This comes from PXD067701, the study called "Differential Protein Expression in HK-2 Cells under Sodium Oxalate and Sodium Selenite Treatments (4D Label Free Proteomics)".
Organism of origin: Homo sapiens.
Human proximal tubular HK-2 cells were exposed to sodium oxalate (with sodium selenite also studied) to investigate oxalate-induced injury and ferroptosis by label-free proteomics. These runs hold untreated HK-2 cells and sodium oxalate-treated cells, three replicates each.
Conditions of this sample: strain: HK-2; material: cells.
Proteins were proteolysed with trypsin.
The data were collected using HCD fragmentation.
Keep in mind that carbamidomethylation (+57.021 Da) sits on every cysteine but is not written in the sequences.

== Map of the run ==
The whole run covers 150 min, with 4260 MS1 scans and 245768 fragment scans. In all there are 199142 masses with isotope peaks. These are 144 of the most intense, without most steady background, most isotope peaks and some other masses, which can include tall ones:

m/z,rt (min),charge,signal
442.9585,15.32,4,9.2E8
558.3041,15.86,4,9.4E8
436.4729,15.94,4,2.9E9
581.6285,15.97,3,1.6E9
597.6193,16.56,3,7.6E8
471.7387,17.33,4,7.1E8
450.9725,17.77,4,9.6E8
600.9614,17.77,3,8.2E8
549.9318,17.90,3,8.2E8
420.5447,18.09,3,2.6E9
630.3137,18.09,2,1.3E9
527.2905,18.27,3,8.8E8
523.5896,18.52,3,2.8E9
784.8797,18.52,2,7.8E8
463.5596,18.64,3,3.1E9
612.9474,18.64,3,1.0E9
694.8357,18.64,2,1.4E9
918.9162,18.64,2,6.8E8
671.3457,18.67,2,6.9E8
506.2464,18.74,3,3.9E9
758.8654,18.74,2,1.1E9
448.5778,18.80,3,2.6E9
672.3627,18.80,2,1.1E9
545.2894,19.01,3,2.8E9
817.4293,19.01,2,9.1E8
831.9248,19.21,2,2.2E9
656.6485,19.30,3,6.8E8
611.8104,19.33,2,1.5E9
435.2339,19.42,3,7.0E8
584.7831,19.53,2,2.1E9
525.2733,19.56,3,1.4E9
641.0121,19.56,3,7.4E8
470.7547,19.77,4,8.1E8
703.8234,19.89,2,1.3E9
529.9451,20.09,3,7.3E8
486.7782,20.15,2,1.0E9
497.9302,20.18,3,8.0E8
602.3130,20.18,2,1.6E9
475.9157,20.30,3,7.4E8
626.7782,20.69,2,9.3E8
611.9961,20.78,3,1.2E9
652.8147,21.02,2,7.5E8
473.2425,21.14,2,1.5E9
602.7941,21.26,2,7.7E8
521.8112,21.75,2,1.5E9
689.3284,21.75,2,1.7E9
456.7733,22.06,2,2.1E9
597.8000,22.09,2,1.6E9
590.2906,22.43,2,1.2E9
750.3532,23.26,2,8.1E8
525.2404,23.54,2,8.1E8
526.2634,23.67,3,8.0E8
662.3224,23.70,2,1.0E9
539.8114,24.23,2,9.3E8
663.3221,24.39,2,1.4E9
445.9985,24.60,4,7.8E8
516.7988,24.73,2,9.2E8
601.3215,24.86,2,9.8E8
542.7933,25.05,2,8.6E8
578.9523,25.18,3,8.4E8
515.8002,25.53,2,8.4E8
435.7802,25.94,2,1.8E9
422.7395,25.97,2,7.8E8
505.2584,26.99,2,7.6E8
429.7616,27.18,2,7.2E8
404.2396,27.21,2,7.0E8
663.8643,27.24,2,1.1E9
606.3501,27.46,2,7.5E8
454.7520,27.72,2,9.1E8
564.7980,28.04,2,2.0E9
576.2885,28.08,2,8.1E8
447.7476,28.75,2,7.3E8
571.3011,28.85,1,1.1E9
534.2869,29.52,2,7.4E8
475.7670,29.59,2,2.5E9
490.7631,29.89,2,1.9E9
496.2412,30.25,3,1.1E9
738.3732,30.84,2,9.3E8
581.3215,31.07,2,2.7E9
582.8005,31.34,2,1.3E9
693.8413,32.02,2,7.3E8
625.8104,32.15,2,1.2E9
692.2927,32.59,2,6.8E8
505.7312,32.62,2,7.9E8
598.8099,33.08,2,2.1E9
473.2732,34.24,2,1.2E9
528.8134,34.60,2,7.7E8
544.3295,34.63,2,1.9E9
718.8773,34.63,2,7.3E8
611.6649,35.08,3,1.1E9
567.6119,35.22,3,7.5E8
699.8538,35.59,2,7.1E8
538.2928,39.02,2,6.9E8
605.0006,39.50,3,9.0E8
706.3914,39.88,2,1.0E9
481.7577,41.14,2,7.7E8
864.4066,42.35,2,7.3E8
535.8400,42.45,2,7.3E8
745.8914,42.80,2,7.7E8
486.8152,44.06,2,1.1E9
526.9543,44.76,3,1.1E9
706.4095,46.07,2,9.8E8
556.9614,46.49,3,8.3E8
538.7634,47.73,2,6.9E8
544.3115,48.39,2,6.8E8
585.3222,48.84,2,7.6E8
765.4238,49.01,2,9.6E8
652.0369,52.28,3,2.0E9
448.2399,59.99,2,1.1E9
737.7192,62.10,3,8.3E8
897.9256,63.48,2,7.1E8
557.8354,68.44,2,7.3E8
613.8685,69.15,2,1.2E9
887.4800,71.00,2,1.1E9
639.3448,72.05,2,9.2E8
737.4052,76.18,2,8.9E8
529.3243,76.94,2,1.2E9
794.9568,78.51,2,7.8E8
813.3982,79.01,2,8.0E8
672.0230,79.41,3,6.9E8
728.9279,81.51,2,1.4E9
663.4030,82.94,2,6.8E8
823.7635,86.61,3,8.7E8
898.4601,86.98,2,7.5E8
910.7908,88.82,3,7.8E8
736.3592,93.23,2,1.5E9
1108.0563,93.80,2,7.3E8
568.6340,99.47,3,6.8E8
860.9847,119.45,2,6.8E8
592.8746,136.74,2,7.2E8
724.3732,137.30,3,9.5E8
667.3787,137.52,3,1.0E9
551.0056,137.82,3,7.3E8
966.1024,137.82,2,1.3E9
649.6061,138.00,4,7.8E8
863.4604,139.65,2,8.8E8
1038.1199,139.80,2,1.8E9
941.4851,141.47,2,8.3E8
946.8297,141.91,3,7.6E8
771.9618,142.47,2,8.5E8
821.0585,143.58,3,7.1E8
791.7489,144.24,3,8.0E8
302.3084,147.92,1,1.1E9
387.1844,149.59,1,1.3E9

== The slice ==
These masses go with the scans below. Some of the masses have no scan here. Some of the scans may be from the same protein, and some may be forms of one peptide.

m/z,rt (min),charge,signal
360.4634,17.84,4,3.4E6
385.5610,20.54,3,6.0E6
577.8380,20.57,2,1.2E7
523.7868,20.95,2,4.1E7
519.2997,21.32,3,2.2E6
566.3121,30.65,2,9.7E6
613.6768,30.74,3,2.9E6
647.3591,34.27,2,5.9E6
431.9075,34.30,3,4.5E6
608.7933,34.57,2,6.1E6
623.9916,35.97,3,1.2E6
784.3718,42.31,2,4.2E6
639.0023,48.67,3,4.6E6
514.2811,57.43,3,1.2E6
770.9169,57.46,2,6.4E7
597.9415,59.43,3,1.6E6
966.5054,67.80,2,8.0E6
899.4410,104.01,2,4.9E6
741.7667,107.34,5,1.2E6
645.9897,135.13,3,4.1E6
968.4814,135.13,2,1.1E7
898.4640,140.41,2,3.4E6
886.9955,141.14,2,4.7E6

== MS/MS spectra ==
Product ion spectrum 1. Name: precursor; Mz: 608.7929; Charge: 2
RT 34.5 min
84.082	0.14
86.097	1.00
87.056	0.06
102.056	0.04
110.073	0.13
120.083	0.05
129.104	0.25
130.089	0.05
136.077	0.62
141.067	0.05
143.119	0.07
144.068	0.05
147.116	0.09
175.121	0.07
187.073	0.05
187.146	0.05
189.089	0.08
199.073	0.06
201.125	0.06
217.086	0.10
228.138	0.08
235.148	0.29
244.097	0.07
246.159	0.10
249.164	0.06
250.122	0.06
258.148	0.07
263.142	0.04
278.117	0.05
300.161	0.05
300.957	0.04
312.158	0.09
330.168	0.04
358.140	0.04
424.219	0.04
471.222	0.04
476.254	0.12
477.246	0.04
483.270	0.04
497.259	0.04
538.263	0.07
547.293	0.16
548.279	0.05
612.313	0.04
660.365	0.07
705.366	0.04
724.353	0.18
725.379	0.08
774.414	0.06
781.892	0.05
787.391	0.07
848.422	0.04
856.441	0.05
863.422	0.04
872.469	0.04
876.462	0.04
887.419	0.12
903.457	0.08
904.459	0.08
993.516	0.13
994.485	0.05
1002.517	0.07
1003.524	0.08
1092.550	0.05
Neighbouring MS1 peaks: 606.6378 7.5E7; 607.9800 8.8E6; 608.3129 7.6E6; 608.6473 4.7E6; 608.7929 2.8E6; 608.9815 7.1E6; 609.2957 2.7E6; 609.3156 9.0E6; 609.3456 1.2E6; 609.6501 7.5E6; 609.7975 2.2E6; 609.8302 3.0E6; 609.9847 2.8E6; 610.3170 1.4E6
Assigned peaks:
y1	147.116
y3	424.219
y4	538.263
y5	724.353
y6	887.419
b2	217.086
b3	330.168
y1-H2O	129.104
y1-NH3	130.089
b2-H2O	199.073
b3-H2O	312.158
a2	189.089
int. NY-CO	250.122
int. NY	278.117
imm K-NH3	84.082
imm L/I	86.097
imm N	87.056
imm Y	136.077
Interpretation: DTLYWNNYK
Confidence: very high
From: U3 small nucleolar RNA-associated protein 15 homolog (UTP15, Q8TED0)

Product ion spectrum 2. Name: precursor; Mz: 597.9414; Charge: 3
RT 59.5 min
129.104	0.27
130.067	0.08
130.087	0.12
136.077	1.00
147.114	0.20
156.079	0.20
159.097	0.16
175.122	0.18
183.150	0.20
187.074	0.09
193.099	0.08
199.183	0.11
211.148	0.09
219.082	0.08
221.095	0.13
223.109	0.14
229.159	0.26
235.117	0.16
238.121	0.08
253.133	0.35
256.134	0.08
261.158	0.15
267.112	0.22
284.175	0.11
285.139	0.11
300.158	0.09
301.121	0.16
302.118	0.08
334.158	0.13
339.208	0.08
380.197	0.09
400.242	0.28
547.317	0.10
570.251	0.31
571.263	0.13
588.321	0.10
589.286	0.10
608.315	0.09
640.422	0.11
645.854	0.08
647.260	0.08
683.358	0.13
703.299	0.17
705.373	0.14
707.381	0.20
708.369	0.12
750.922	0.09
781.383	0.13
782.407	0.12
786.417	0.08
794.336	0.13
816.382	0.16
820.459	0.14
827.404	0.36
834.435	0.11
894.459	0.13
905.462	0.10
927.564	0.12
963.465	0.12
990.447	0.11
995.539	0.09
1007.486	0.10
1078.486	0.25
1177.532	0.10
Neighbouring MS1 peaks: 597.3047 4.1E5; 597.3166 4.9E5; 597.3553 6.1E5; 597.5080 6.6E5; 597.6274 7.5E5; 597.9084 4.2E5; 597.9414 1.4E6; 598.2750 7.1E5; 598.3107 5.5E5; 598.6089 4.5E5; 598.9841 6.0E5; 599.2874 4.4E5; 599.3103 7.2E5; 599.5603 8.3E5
Assigned peaks:
y1	147.114
y2	284.175
y5	703.299
y6	816.382
y7	963.465
y8	1078.486
y9	1177.532
y9 2+	589.286
b2	221.095
y1-H2O	129.104
y1-NH3	130.087
a2	193.099
imm Y	136.077
Interpretation: YGGSSYVDFLCCVHK
Confidence: very high
From: Protein transport protein Sec24D (SEC24D, O94855)

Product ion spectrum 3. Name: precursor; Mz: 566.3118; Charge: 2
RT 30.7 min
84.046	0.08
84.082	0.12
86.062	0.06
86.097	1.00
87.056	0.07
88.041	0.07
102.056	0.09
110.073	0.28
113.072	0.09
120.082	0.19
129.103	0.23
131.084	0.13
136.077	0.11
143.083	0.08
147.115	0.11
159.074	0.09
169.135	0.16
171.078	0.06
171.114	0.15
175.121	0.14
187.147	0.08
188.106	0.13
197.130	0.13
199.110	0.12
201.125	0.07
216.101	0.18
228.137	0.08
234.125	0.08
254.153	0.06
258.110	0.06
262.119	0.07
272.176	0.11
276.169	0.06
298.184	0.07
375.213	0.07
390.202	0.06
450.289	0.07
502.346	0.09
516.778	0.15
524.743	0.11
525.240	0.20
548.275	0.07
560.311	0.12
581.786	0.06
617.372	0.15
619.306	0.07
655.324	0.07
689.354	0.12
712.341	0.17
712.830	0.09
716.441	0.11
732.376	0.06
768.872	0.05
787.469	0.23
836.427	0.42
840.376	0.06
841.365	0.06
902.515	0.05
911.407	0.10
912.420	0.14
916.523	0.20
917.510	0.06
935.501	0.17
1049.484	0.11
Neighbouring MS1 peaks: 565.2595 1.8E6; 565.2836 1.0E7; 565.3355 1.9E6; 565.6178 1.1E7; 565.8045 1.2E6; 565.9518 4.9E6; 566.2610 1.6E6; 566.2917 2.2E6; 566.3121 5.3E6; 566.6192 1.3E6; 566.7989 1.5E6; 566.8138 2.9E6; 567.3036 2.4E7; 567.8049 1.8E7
Assigned peaks:
y1	175.121
y2	276.169
y4	502.346
y5	617.372
y6	716.441
y7	787.469
y8	916.523
b2	216.101
a1	87.056
a2	188.106
imm E-H2O	84.046
imm L/I	86.097
imm D	88.041
imm E	102.056
Interpretation: NTEAVDLITR
Confidence: very high
From: Large ribosomal subunit protein bL27m (MRPL27, Q9P0M9)

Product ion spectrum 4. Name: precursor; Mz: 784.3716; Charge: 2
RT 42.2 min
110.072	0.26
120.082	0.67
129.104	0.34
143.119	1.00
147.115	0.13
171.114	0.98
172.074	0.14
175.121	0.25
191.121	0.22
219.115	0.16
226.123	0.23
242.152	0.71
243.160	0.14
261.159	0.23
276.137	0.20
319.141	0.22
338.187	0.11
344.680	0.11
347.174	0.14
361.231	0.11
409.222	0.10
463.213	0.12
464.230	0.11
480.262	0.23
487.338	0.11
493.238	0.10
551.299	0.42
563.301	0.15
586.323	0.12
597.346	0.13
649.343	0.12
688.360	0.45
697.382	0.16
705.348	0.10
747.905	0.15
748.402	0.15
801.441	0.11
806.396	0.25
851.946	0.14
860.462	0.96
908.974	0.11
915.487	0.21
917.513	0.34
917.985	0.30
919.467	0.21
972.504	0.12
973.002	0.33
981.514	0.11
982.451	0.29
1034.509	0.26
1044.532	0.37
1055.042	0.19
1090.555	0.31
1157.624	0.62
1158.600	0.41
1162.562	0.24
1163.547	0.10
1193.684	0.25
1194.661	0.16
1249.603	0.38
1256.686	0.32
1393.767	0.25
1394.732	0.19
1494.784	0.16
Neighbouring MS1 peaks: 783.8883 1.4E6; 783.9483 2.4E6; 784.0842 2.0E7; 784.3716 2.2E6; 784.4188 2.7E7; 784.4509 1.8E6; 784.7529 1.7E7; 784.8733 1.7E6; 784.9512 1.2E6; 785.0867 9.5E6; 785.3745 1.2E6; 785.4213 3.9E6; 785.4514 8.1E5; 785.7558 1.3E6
Assigned peaks:
y1	175.121
y3	463.213
y5	705.348
y6	806.396
y7	919.467
y8	1034.509
y10	1162.562
y11	1249.603
b2	172.074
b3	319.141
imm F	120.082
Interpretation: NGFSGADLTEICQR
Confidence: very high
From: Transitional endoplasmic reticulum ATPase (VCP, P55072)

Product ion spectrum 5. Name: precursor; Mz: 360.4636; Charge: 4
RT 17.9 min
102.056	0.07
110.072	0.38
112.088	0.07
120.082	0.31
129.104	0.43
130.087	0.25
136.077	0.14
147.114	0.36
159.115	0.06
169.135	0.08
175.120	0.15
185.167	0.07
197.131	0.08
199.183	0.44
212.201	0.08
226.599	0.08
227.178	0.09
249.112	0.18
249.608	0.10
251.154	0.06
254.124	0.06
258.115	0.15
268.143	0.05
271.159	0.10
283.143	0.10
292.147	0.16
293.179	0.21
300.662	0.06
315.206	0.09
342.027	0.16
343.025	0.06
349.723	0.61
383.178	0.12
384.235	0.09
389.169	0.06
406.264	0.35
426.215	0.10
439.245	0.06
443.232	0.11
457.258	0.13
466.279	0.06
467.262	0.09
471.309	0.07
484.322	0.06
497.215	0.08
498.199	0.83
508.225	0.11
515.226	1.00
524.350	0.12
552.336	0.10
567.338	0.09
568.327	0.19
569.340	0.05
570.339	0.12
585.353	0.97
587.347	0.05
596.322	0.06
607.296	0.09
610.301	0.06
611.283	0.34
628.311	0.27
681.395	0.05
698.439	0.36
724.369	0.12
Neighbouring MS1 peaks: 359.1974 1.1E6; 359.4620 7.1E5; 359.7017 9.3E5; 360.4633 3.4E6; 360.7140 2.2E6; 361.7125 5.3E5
Assigned peaks:
y1	147.114
y3	315.206
y4	471.309
y5	585.353
y5 2+	293.179
y6	698.439
y6 2+	349.723
y7 2+	406.264
b4	515.226
b4 2+	258.115
b5	628.311
y1-H2O	129.104
y1-NH3	130.087
y5-NH3	568.327
b2-NH3	268.143
b4-H2O	497.215
b4-NH3	498.199
b4-H2O 2+	249.112
b5-H2O	610.301
b5-NH3	611.283
b6-NH3	724.369
int. IL-CO	199.183
int. IL	227.178
int. NRPA	439.245
imm R-NH3	112.088
Interpretation: QRDDILINRPAK
Confidence: very high
From: U3 small nucleolar RNA-associated protein 15 homolog (UTP15, Q8TED0)

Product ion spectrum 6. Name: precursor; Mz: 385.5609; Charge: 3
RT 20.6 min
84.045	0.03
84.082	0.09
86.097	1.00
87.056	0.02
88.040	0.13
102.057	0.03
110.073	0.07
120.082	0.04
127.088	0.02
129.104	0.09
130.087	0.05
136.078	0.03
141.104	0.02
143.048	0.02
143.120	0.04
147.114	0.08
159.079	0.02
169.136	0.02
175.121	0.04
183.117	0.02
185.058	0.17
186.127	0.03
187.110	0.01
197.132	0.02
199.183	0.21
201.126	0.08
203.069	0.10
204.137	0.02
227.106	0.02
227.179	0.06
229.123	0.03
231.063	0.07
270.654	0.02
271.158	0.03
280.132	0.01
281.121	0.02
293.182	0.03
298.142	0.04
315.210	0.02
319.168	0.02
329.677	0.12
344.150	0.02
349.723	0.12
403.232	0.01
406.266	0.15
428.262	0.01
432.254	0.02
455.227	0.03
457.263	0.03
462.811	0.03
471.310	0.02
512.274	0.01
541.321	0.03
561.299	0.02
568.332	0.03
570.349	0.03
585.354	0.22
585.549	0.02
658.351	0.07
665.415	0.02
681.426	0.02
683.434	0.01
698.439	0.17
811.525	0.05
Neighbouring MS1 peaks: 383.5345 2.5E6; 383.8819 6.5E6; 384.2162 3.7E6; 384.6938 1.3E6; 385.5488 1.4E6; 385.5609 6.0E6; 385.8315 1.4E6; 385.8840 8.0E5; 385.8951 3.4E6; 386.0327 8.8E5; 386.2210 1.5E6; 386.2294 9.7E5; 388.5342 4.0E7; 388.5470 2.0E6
Relative to scan 5, the neutral mass is about 284.16 Da lighter. Shared peaks include that scan's y1, y3, y4, y5, y5 2+, y6, y6 2+ and y7 2+. Shifted by that mass: scan 5's b4 to 231.063 (b2 here), b5 to 344.150 (b3 here).
Assigned peaks:
y1	147.114
y3	315.210
y4	471.310
y5	585.354
y5 2+	293.182
y6	698.439
y6 2+	349.723
y7	811.525
y7 2+	406.266
y8 2+	462.811
b2	231.063
b3	344.150
y1-H2O	129.104
y1-NH3	130.087
y2-NH3	201.126
y5-NH3	568.332
a1	88.040
a2	203.069
int. IL-CO	199.183
int. IL	227.179
int. DI	229.123
imm K-NH3	84.082
imm L/I	86.097
imm N	87.056
Interpretation: DDILINRPAK
Confidence: very high
From: U3 small nucleolar RNA-associated protein 15 homolog (UTP15, Q8TED0)

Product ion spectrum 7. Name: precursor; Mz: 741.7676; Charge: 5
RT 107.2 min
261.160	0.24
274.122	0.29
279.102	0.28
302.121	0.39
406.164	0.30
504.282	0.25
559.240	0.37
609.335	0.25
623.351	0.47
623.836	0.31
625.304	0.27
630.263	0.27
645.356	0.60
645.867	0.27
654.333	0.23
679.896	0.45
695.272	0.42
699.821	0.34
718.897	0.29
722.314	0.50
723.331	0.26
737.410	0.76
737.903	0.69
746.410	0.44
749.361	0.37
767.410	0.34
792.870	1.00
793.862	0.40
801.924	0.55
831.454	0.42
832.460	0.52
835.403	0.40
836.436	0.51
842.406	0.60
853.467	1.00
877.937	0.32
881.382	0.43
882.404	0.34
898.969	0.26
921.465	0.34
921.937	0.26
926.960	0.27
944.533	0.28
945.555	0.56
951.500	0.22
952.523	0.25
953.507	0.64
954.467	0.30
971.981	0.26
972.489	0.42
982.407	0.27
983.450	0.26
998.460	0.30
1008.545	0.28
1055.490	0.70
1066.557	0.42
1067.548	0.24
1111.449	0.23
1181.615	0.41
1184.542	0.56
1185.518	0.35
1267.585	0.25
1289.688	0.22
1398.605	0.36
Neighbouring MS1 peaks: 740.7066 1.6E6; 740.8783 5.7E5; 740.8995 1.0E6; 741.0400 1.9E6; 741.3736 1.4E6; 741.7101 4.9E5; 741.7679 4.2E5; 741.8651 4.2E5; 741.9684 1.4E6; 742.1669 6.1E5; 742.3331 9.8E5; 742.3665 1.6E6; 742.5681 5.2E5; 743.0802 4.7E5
Assigned peaks:
y4	559.240
y5	722.314
y6	835.403
y7	998.460
y8	1055.490
y9	1184.542
y11	1398.605
y11 2+	699.821
y12 2+	749.361
y13 2+	792.870
y14 2+	842.406
y15 2+	877.937
y17 2+	971.981
b2	261.160
b10 2+	623.351
b11 2+	679.896
b12 2+	737.410
b13 2+	801.924
p 4+	926.960
y17 2+ M+1	972.489
Interpretation: LFYHKPQFAILDECTSAVSVDVEGYIYSHCR
Confidence: high
From: ATP-binding cassette sub-family D member 3 (ABCD3, P28288)

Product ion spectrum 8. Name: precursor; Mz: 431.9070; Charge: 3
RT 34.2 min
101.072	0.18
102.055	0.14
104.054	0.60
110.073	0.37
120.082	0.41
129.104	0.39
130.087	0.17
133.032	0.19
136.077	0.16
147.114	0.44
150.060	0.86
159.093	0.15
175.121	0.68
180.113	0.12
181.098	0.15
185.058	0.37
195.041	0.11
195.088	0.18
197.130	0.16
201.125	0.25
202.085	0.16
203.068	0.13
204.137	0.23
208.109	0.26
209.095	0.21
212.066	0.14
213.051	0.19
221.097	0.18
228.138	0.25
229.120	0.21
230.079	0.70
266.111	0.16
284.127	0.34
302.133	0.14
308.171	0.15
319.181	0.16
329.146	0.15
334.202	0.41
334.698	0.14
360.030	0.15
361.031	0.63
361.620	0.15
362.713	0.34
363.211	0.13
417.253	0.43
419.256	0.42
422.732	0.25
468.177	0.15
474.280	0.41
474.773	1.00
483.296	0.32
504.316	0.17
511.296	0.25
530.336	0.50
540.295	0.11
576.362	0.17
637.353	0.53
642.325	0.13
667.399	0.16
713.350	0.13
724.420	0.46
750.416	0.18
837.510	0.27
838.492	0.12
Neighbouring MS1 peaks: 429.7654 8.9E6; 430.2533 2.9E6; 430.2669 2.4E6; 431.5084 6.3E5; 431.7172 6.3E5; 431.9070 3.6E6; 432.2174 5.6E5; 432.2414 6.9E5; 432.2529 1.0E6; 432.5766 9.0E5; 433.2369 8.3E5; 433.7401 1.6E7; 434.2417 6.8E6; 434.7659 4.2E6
Assigned peaks:
y1	175.121
y3	417.253
y4	530.336
y5	667.399
y5 2+	334.202
y6	724.420
y6 2+	362.713
y7	837.510
y7 2+	419.256
b2	230.079
b3	329.146
y8-H2O 2+	474.280
y8-NH3 2+	474.773
b2-H2O	212.066
b2-NH3	213.051
a2	202.085
imm Q	101.072
imm E	102.055
imm H	110.073
Interpretation: DNVQLGHILER
Confidence: very high
From: ATP-binding cassette sub-family D member 3 (ABCD3, P28288)

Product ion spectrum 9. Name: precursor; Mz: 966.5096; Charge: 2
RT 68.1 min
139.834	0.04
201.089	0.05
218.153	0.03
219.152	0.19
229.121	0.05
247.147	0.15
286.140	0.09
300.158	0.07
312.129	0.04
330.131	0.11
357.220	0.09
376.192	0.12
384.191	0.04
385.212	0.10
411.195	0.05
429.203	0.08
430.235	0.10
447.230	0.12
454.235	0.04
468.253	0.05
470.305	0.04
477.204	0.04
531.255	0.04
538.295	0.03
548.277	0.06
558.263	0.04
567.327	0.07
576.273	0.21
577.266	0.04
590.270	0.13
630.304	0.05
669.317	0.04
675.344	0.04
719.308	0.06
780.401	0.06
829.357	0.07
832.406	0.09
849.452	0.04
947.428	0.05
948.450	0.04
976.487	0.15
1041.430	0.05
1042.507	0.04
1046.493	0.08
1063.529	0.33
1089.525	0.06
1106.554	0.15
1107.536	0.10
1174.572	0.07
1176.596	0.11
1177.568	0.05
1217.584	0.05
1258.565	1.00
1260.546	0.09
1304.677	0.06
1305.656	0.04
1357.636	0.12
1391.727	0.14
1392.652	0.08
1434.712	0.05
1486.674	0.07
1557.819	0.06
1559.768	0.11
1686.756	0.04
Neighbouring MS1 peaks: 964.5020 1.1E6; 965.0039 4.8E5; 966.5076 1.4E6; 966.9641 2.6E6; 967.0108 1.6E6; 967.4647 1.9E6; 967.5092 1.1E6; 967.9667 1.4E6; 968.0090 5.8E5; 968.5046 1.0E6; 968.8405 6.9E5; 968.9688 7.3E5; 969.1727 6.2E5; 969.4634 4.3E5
Assigned peaks:
y4	538.295
y7	849.452
y9	1106.554
y12	1434.712
b3	286.140
b4	385.212
y7-NH3	832.406
y9-NH3	1089.525
y10-NH3	1217.584
b6-H2O	567.327
Interpretation: LGDVISIQPCPDVKYGK(carb)
Confidence: very low
From: Transitional endoplasmic reticulum ATPase (VCP, P55072), if the peptide is right

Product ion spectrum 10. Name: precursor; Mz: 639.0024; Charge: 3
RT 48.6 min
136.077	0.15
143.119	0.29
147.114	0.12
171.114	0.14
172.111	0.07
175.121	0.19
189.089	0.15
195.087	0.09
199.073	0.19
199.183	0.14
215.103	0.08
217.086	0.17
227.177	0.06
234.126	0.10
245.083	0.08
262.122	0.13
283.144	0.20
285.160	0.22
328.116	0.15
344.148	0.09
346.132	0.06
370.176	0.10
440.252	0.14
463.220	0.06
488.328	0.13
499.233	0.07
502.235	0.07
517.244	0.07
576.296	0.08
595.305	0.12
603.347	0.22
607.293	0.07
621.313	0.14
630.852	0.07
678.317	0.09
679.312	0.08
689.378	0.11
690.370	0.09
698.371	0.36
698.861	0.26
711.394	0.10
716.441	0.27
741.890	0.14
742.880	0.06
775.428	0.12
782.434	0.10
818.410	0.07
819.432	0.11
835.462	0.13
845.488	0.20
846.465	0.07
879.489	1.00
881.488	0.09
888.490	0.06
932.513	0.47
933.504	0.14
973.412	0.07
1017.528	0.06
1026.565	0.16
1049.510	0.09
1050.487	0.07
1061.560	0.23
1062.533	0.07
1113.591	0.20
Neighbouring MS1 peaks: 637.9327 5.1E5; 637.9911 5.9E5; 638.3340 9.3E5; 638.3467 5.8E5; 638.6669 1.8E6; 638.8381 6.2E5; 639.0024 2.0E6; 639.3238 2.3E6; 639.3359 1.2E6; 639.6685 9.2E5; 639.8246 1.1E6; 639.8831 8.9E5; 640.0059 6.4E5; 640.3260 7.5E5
Assigned peaks: nothing assigned
Interpretation: unidentified

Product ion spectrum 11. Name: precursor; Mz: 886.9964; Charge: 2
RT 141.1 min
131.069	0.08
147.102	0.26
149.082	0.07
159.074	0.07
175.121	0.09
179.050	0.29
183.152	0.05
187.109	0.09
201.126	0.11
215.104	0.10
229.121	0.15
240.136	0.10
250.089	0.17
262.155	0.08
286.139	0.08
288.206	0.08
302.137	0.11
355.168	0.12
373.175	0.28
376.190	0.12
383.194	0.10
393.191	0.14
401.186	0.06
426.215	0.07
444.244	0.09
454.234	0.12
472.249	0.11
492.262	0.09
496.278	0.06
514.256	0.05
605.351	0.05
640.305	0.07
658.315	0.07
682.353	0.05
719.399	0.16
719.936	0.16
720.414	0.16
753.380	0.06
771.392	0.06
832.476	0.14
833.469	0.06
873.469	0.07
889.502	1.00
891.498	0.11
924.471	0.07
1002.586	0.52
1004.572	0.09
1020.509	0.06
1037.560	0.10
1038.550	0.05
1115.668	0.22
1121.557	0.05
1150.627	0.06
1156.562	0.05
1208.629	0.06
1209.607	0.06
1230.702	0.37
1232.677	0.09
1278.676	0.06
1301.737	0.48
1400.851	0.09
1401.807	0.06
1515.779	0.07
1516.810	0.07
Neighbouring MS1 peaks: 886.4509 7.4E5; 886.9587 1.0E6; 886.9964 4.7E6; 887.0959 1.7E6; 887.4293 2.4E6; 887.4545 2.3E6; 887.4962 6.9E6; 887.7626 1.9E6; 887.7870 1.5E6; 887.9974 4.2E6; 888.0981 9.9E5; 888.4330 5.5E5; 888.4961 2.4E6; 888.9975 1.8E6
Assigned peaks:
y1	175.121
y2	262.155
y3	393.191
y4	492.262
y5	605.351
y6	719.399
y7	832.476
y8	889.502
y9	1002.586
y10	1115.668
y11	1230.702
y12	1301.737
b2	159.074
b4	373.175
b5	472.249
b7	658.315
b8	771.392
b3-H2O	240.136
b4-H2O	355.168
b5-H2O	454.234
b7-H2O	640.305
b8-H2O	753.380
b12-H2O	1150.627
int. SV	187.109
int. DL-CO	201.126
int. VD	215.104
int. DL	229.121
int. SVD	302.137
Interpretation: ASVDVADLIGLNLVMSR
Confidence: very high
From: BOS complex subunit TMEM147 (TMEM147, Q9BVK8)

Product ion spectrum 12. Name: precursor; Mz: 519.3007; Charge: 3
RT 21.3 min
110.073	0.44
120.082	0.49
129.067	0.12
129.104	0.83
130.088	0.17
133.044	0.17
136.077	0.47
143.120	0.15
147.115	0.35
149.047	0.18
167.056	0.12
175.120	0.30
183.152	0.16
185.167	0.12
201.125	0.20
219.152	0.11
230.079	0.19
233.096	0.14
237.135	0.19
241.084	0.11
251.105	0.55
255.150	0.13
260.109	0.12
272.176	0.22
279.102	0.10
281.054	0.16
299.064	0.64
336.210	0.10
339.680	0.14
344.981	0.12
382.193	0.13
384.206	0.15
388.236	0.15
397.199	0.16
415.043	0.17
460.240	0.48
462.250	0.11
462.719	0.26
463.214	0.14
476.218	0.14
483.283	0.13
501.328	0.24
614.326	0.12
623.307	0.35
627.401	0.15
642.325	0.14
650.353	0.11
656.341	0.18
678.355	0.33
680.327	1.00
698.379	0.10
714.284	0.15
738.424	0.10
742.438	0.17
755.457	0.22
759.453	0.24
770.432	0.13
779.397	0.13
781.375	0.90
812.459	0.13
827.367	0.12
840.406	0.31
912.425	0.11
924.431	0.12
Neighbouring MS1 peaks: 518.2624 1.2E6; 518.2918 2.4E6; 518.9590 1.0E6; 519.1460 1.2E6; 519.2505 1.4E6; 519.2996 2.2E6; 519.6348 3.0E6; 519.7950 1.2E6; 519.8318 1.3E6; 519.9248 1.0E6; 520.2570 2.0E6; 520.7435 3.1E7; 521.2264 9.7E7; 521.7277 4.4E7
Assigned peaks: nothing assigned
Interpretation: unidentified

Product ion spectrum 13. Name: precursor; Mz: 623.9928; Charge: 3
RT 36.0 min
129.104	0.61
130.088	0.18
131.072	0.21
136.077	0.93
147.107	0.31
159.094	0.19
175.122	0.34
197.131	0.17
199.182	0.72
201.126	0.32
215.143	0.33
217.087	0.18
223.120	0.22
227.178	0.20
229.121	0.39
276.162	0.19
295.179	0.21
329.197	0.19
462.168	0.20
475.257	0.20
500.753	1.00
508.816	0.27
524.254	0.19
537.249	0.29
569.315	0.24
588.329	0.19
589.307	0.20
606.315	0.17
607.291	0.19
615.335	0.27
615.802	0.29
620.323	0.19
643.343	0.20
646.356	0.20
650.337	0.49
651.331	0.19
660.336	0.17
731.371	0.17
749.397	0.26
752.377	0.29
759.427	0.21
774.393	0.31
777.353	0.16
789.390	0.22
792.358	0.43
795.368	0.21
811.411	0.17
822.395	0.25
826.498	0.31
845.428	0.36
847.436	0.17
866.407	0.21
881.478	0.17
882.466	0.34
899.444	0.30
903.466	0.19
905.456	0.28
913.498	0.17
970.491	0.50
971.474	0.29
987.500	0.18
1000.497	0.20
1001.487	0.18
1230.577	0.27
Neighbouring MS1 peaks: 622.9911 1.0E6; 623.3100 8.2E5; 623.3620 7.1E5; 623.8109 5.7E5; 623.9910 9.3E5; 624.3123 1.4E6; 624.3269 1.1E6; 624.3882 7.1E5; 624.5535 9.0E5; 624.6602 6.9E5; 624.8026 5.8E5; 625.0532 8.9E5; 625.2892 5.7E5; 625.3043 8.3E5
Assigned peaks:
y1	175.122
y5	589.307
y6	752.377
y7	899.444
y8	970.491
y14 2+	822.395
b2	227.178
b8-H2O	882.466
a2	199.182
imm Y	136.077
Interpretation: LITNSEEIAFYN(deam)GNKR
Confidence: moderate
Could also be: LITNSEEIAFYNGN(deam)KR (very low)
The peaks do not settle the modification site.
From: ATP-binding cassette sub-family D member 3 (ABCD3, P28288)

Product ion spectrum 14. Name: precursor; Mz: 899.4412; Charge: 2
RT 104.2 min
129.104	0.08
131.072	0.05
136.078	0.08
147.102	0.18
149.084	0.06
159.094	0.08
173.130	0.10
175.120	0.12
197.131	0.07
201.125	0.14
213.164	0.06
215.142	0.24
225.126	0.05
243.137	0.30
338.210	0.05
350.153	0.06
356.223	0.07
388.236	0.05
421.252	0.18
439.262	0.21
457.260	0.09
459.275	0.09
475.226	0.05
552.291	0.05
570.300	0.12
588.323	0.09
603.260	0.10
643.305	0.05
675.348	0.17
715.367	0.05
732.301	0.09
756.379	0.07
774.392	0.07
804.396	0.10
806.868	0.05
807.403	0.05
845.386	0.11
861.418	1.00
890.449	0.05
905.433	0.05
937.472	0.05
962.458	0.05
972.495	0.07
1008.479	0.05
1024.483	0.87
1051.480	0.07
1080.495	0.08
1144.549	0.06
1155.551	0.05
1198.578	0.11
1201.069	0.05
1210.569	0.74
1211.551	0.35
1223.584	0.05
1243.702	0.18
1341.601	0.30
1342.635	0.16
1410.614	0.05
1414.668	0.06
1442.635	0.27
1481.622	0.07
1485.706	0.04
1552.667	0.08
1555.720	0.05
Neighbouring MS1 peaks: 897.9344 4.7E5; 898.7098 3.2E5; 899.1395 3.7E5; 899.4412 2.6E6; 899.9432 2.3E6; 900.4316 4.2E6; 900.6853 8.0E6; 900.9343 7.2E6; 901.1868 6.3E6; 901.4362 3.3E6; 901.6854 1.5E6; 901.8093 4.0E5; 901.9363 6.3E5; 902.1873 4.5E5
Assigned peaks:
y1	175.120
y3	388.236
y4	459.275
y6	675.348
y7	804.396
y8	861.418
y9	1008.479
y11	1341.601
y12	1442.635
y13	1555.720
b2	243.137
b3	356.223
b4	457.260
b5	588.323
b7	937.472
b10	1210.569
b12	1410.614
b2-H2O	225.126
b3-H2O	338.210
b4-H2O	439.262
b5-H2O	570.300
a2	215.142
int. W(ox)F	350.153
imm W	159.094
Interpretation: ELLTMW(ox)FGESEANVR
Confidence: moderate
Could also be: ELLTM(ox)WFGESEANVR (very low)
The peaks do not settle the modification site.
From: Transitional endoplasmic reticulum ATPase (VCP, P55072)

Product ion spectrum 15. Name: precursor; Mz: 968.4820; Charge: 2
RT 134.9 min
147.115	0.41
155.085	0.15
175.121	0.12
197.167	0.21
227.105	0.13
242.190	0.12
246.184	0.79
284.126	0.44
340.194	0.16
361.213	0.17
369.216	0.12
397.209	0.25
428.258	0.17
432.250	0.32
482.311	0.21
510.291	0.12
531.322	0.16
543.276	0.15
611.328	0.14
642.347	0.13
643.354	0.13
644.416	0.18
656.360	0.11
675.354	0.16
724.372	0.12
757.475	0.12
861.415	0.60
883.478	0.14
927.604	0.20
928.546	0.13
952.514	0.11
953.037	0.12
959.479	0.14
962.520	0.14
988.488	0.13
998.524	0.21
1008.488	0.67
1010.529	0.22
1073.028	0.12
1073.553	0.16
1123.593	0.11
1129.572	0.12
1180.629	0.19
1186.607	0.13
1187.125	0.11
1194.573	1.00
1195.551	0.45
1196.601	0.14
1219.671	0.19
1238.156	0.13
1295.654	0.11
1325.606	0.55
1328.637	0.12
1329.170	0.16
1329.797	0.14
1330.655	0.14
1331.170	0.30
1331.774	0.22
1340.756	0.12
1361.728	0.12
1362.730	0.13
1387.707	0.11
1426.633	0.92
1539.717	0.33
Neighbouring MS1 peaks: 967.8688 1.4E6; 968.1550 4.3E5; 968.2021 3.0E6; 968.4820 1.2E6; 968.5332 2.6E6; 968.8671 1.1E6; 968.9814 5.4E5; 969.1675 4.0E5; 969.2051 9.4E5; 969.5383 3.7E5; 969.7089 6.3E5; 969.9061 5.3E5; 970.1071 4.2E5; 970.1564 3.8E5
Assigned peaks:
y1	175.121
y6	675.354
y8	861.415
y9	1008.488
y10	1194.573
y11	1325.606
y12	1426.633
y13	1539.717
b2	155.085
b3	284.126
b4	397.209
b5	510.291
b6	611.328
b7-H2O	724.372
a4	369.216
p-H2O 2+	959.479
Interpretation: GPELLTMWFGESEANVR
Confidence: very high
From: Transitional endoplasmic reticulum ATPase (VCP, P55072)

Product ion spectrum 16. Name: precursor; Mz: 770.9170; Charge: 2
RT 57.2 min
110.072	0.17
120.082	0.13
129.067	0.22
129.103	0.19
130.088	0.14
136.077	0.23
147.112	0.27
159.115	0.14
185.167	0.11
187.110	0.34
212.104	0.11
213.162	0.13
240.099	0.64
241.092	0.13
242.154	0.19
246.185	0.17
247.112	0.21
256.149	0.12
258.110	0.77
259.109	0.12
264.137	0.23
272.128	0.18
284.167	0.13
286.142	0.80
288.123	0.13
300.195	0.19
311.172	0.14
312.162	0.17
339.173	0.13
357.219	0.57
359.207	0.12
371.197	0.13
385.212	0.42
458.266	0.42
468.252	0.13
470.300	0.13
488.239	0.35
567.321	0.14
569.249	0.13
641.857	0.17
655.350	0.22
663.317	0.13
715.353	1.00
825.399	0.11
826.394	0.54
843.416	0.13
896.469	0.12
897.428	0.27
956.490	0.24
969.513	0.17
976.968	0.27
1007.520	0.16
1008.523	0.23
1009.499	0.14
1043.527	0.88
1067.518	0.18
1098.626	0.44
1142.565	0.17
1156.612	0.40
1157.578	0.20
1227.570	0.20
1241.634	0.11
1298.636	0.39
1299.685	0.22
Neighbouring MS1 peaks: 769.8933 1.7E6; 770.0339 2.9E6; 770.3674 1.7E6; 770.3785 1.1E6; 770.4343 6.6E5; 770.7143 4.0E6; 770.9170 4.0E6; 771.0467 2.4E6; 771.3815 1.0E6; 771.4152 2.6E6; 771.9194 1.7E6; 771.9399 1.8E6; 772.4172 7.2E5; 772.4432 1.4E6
Assigned peaks:
y1	147.112
y2	246.185
y4	458.266
y6	715.353
y7	843.416
y8	956.490
y9	1043.527
y10	1156.612
b3	286.142
b4	385.212
y1-H2O	129.103
y1-NH3	130.088
y7-H2O	825.399
y7-NH3	826.394
b6-H2O	567.321
a4	357.219
int. GDV	272.128
int. VIS	300.195
Interpretation: LGDVISIQPCPDVK
Confidence: very high
From: Transitional endoplasmic reticulum ATPase (VCP, P55072)

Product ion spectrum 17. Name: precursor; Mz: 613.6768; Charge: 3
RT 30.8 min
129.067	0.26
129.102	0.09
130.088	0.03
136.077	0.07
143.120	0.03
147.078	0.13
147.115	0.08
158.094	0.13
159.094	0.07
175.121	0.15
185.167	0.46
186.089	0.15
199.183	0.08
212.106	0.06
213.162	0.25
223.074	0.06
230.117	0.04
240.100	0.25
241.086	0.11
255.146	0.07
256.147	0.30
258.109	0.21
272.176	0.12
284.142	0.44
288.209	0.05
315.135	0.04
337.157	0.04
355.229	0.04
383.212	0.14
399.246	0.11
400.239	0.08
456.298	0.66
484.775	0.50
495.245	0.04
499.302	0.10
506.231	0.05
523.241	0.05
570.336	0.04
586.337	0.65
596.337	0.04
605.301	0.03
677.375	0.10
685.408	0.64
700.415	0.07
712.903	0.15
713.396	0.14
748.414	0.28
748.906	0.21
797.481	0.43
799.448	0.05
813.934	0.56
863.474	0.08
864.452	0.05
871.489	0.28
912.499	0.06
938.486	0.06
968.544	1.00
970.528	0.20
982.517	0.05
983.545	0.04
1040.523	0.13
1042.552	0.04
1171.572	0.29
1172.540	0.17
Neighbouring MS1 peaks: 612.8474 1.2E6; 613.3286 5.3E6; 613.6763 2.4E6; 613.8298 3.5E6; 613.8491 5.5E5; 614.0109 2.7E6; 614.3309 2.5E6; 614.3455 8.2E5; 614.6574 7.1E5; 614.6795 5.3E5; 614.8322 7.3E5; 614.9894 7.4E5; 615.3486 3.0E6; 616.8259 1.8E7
Assigned peaks:
y1	175.121
y2	288.209
y4	456.298
y12 2+	677.375
y14 2+	748.414
y15 2+	813.934
y16 2+	863.474
b2	213.162
y1-NH3	158.094
a2	185.167
Interpretation: IVMAATNRPNSIDPALR
Confidence: high
From: Transitional endoplasmic reticulum ATPase (VCP, P55072)

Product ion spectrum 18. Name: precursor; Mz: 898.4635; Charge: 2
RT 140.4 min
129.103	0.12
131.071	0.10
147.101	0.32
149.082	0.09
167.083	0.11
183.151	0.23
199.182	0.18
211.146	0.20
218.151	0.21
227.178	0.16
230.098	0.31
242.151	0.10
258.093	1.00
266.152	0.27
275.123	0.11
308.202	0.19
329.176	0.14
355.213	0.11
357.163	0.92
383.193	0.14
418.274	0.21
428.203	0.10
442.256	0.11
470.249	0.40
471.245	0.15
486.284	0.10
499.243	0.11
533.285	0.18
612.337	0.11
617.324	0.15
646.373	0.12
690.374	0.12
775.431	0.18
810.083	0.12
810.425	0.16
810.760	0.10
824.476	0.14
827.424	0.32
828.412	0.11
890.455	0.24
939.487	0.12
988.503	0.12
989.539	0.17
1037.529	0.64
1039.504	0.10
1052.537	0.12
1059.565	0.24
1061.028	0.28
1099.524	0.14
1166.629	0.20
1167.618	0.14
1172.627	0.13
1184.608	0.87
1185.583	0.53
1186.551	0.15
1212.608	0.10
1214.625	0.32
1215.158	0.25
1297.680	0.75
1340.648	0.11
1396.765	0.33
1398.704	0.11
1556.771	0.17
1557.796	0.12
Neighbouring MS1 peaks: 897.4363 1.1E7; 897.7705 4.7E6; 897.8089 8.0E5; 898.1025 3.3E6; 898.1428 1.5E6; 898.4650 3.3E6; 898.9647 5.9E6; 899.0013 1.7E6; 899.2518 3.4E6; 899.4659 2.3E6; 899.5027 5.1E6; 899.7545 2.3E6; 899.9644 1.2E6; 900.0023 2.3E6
Assigned peaks:
y2	218.151
y4	418.274
y5	533.285
y6	646.373
y7	775.431
y8	890.455
y9	1037.529
y10	1184.608
y11	1297.680
y12	1396.765
y13	1556.771
y14 2+	827.424
b5	499.243
y1-H2O	129.103
y12-NH3 2+	690.374
a5	471.245
int. PCV	357.163
int. APCV	428.203
int. PCVL	470.249
Interpretation: AAPCVLFFDELDSIAK
Confidence: very high
From: Transitional endoplasmic reticulum ATPase (VCP, P55072)

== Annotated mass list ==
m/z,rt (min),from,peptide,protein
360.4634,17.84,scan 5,QRDDILINRPAK,UTP15
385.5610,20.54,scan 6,DDILINRPAK,UTP15
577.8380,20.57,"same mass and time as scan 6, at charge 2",DDILINRPAK,UTP15
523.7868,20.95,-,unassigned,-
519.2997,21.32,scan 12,unassigned,-
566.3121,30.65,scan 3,NTEAVDLITR,MRPL27
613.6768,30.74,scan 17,IVMAATNRPNSIDPALR,VCP
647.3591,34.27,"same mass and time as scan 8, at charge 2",DNVQLGHILER,ABCD3
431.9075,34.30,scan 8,DNVQLGHILER,ABCD3
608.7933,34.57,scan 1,DTLYWNNYK,UTP15
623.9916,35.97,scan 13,LITNSEEIAFYN(deam)GNKR (site uncertain),ABCD3
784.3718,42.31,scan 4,NGFSGADLTEICQR,VCP
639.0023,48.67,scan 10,unassigned,-
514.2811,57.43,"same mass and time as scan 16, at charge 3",LGDVISIQPCPDVK,VCP
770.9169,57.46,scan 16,LGDVISIQPCPDVK,VCP
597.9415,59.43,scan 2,YGGSSYVDFLCCVHK,SEC24D
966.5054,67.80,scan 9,LGDVISIQPCPDVKYGK(carb) (only a guess),"VCP, if the peptide is right"
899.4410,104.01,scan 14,ELLTMW(ox)FGESEANVR (site uncertain),VCP
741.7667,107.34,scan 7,LFYHKPQFAILDECTSAVSVDVEGYIYSHCR,ABCD3
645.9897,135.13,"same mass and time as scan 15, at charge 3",GPELLTMWFGESEANVR,VCP
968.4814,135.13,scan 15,GPELLTMWFGESEANVR,VCP
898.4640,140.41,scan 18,AAPCVLFFDELDSIAK,VCP
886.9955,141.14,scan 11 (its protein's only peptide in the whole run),ASVDVADLIGLNLVMSR,TMEM147 (rests on one peptide)

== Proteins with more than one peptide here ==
- Scans 1, 5 and 6: 3 peptides of U3 small nucleolar RNA-associated protein 15 homolog (UTP15, Q8TED0). These scans cover residues 22-30 and 347-358 of its 518 residues.
- Scans 4, 14, 15, 16, 17 and 18: 6 peptides of Transitional endoplasmic reticulum ATPase (VCP, P55072). These scans cover residues 96-109, 342-358, 544-560, 569-584 and 680-693 of its 806 residues. Scan 9 may belong here too.
- Scans 7, 8 and 13: 3 peptides of ATP-binding cassette sub-family D member 3 (ABCD3, P28288). These scans cover residues 272-287, 547-557 and 584-614 of its 659 residues.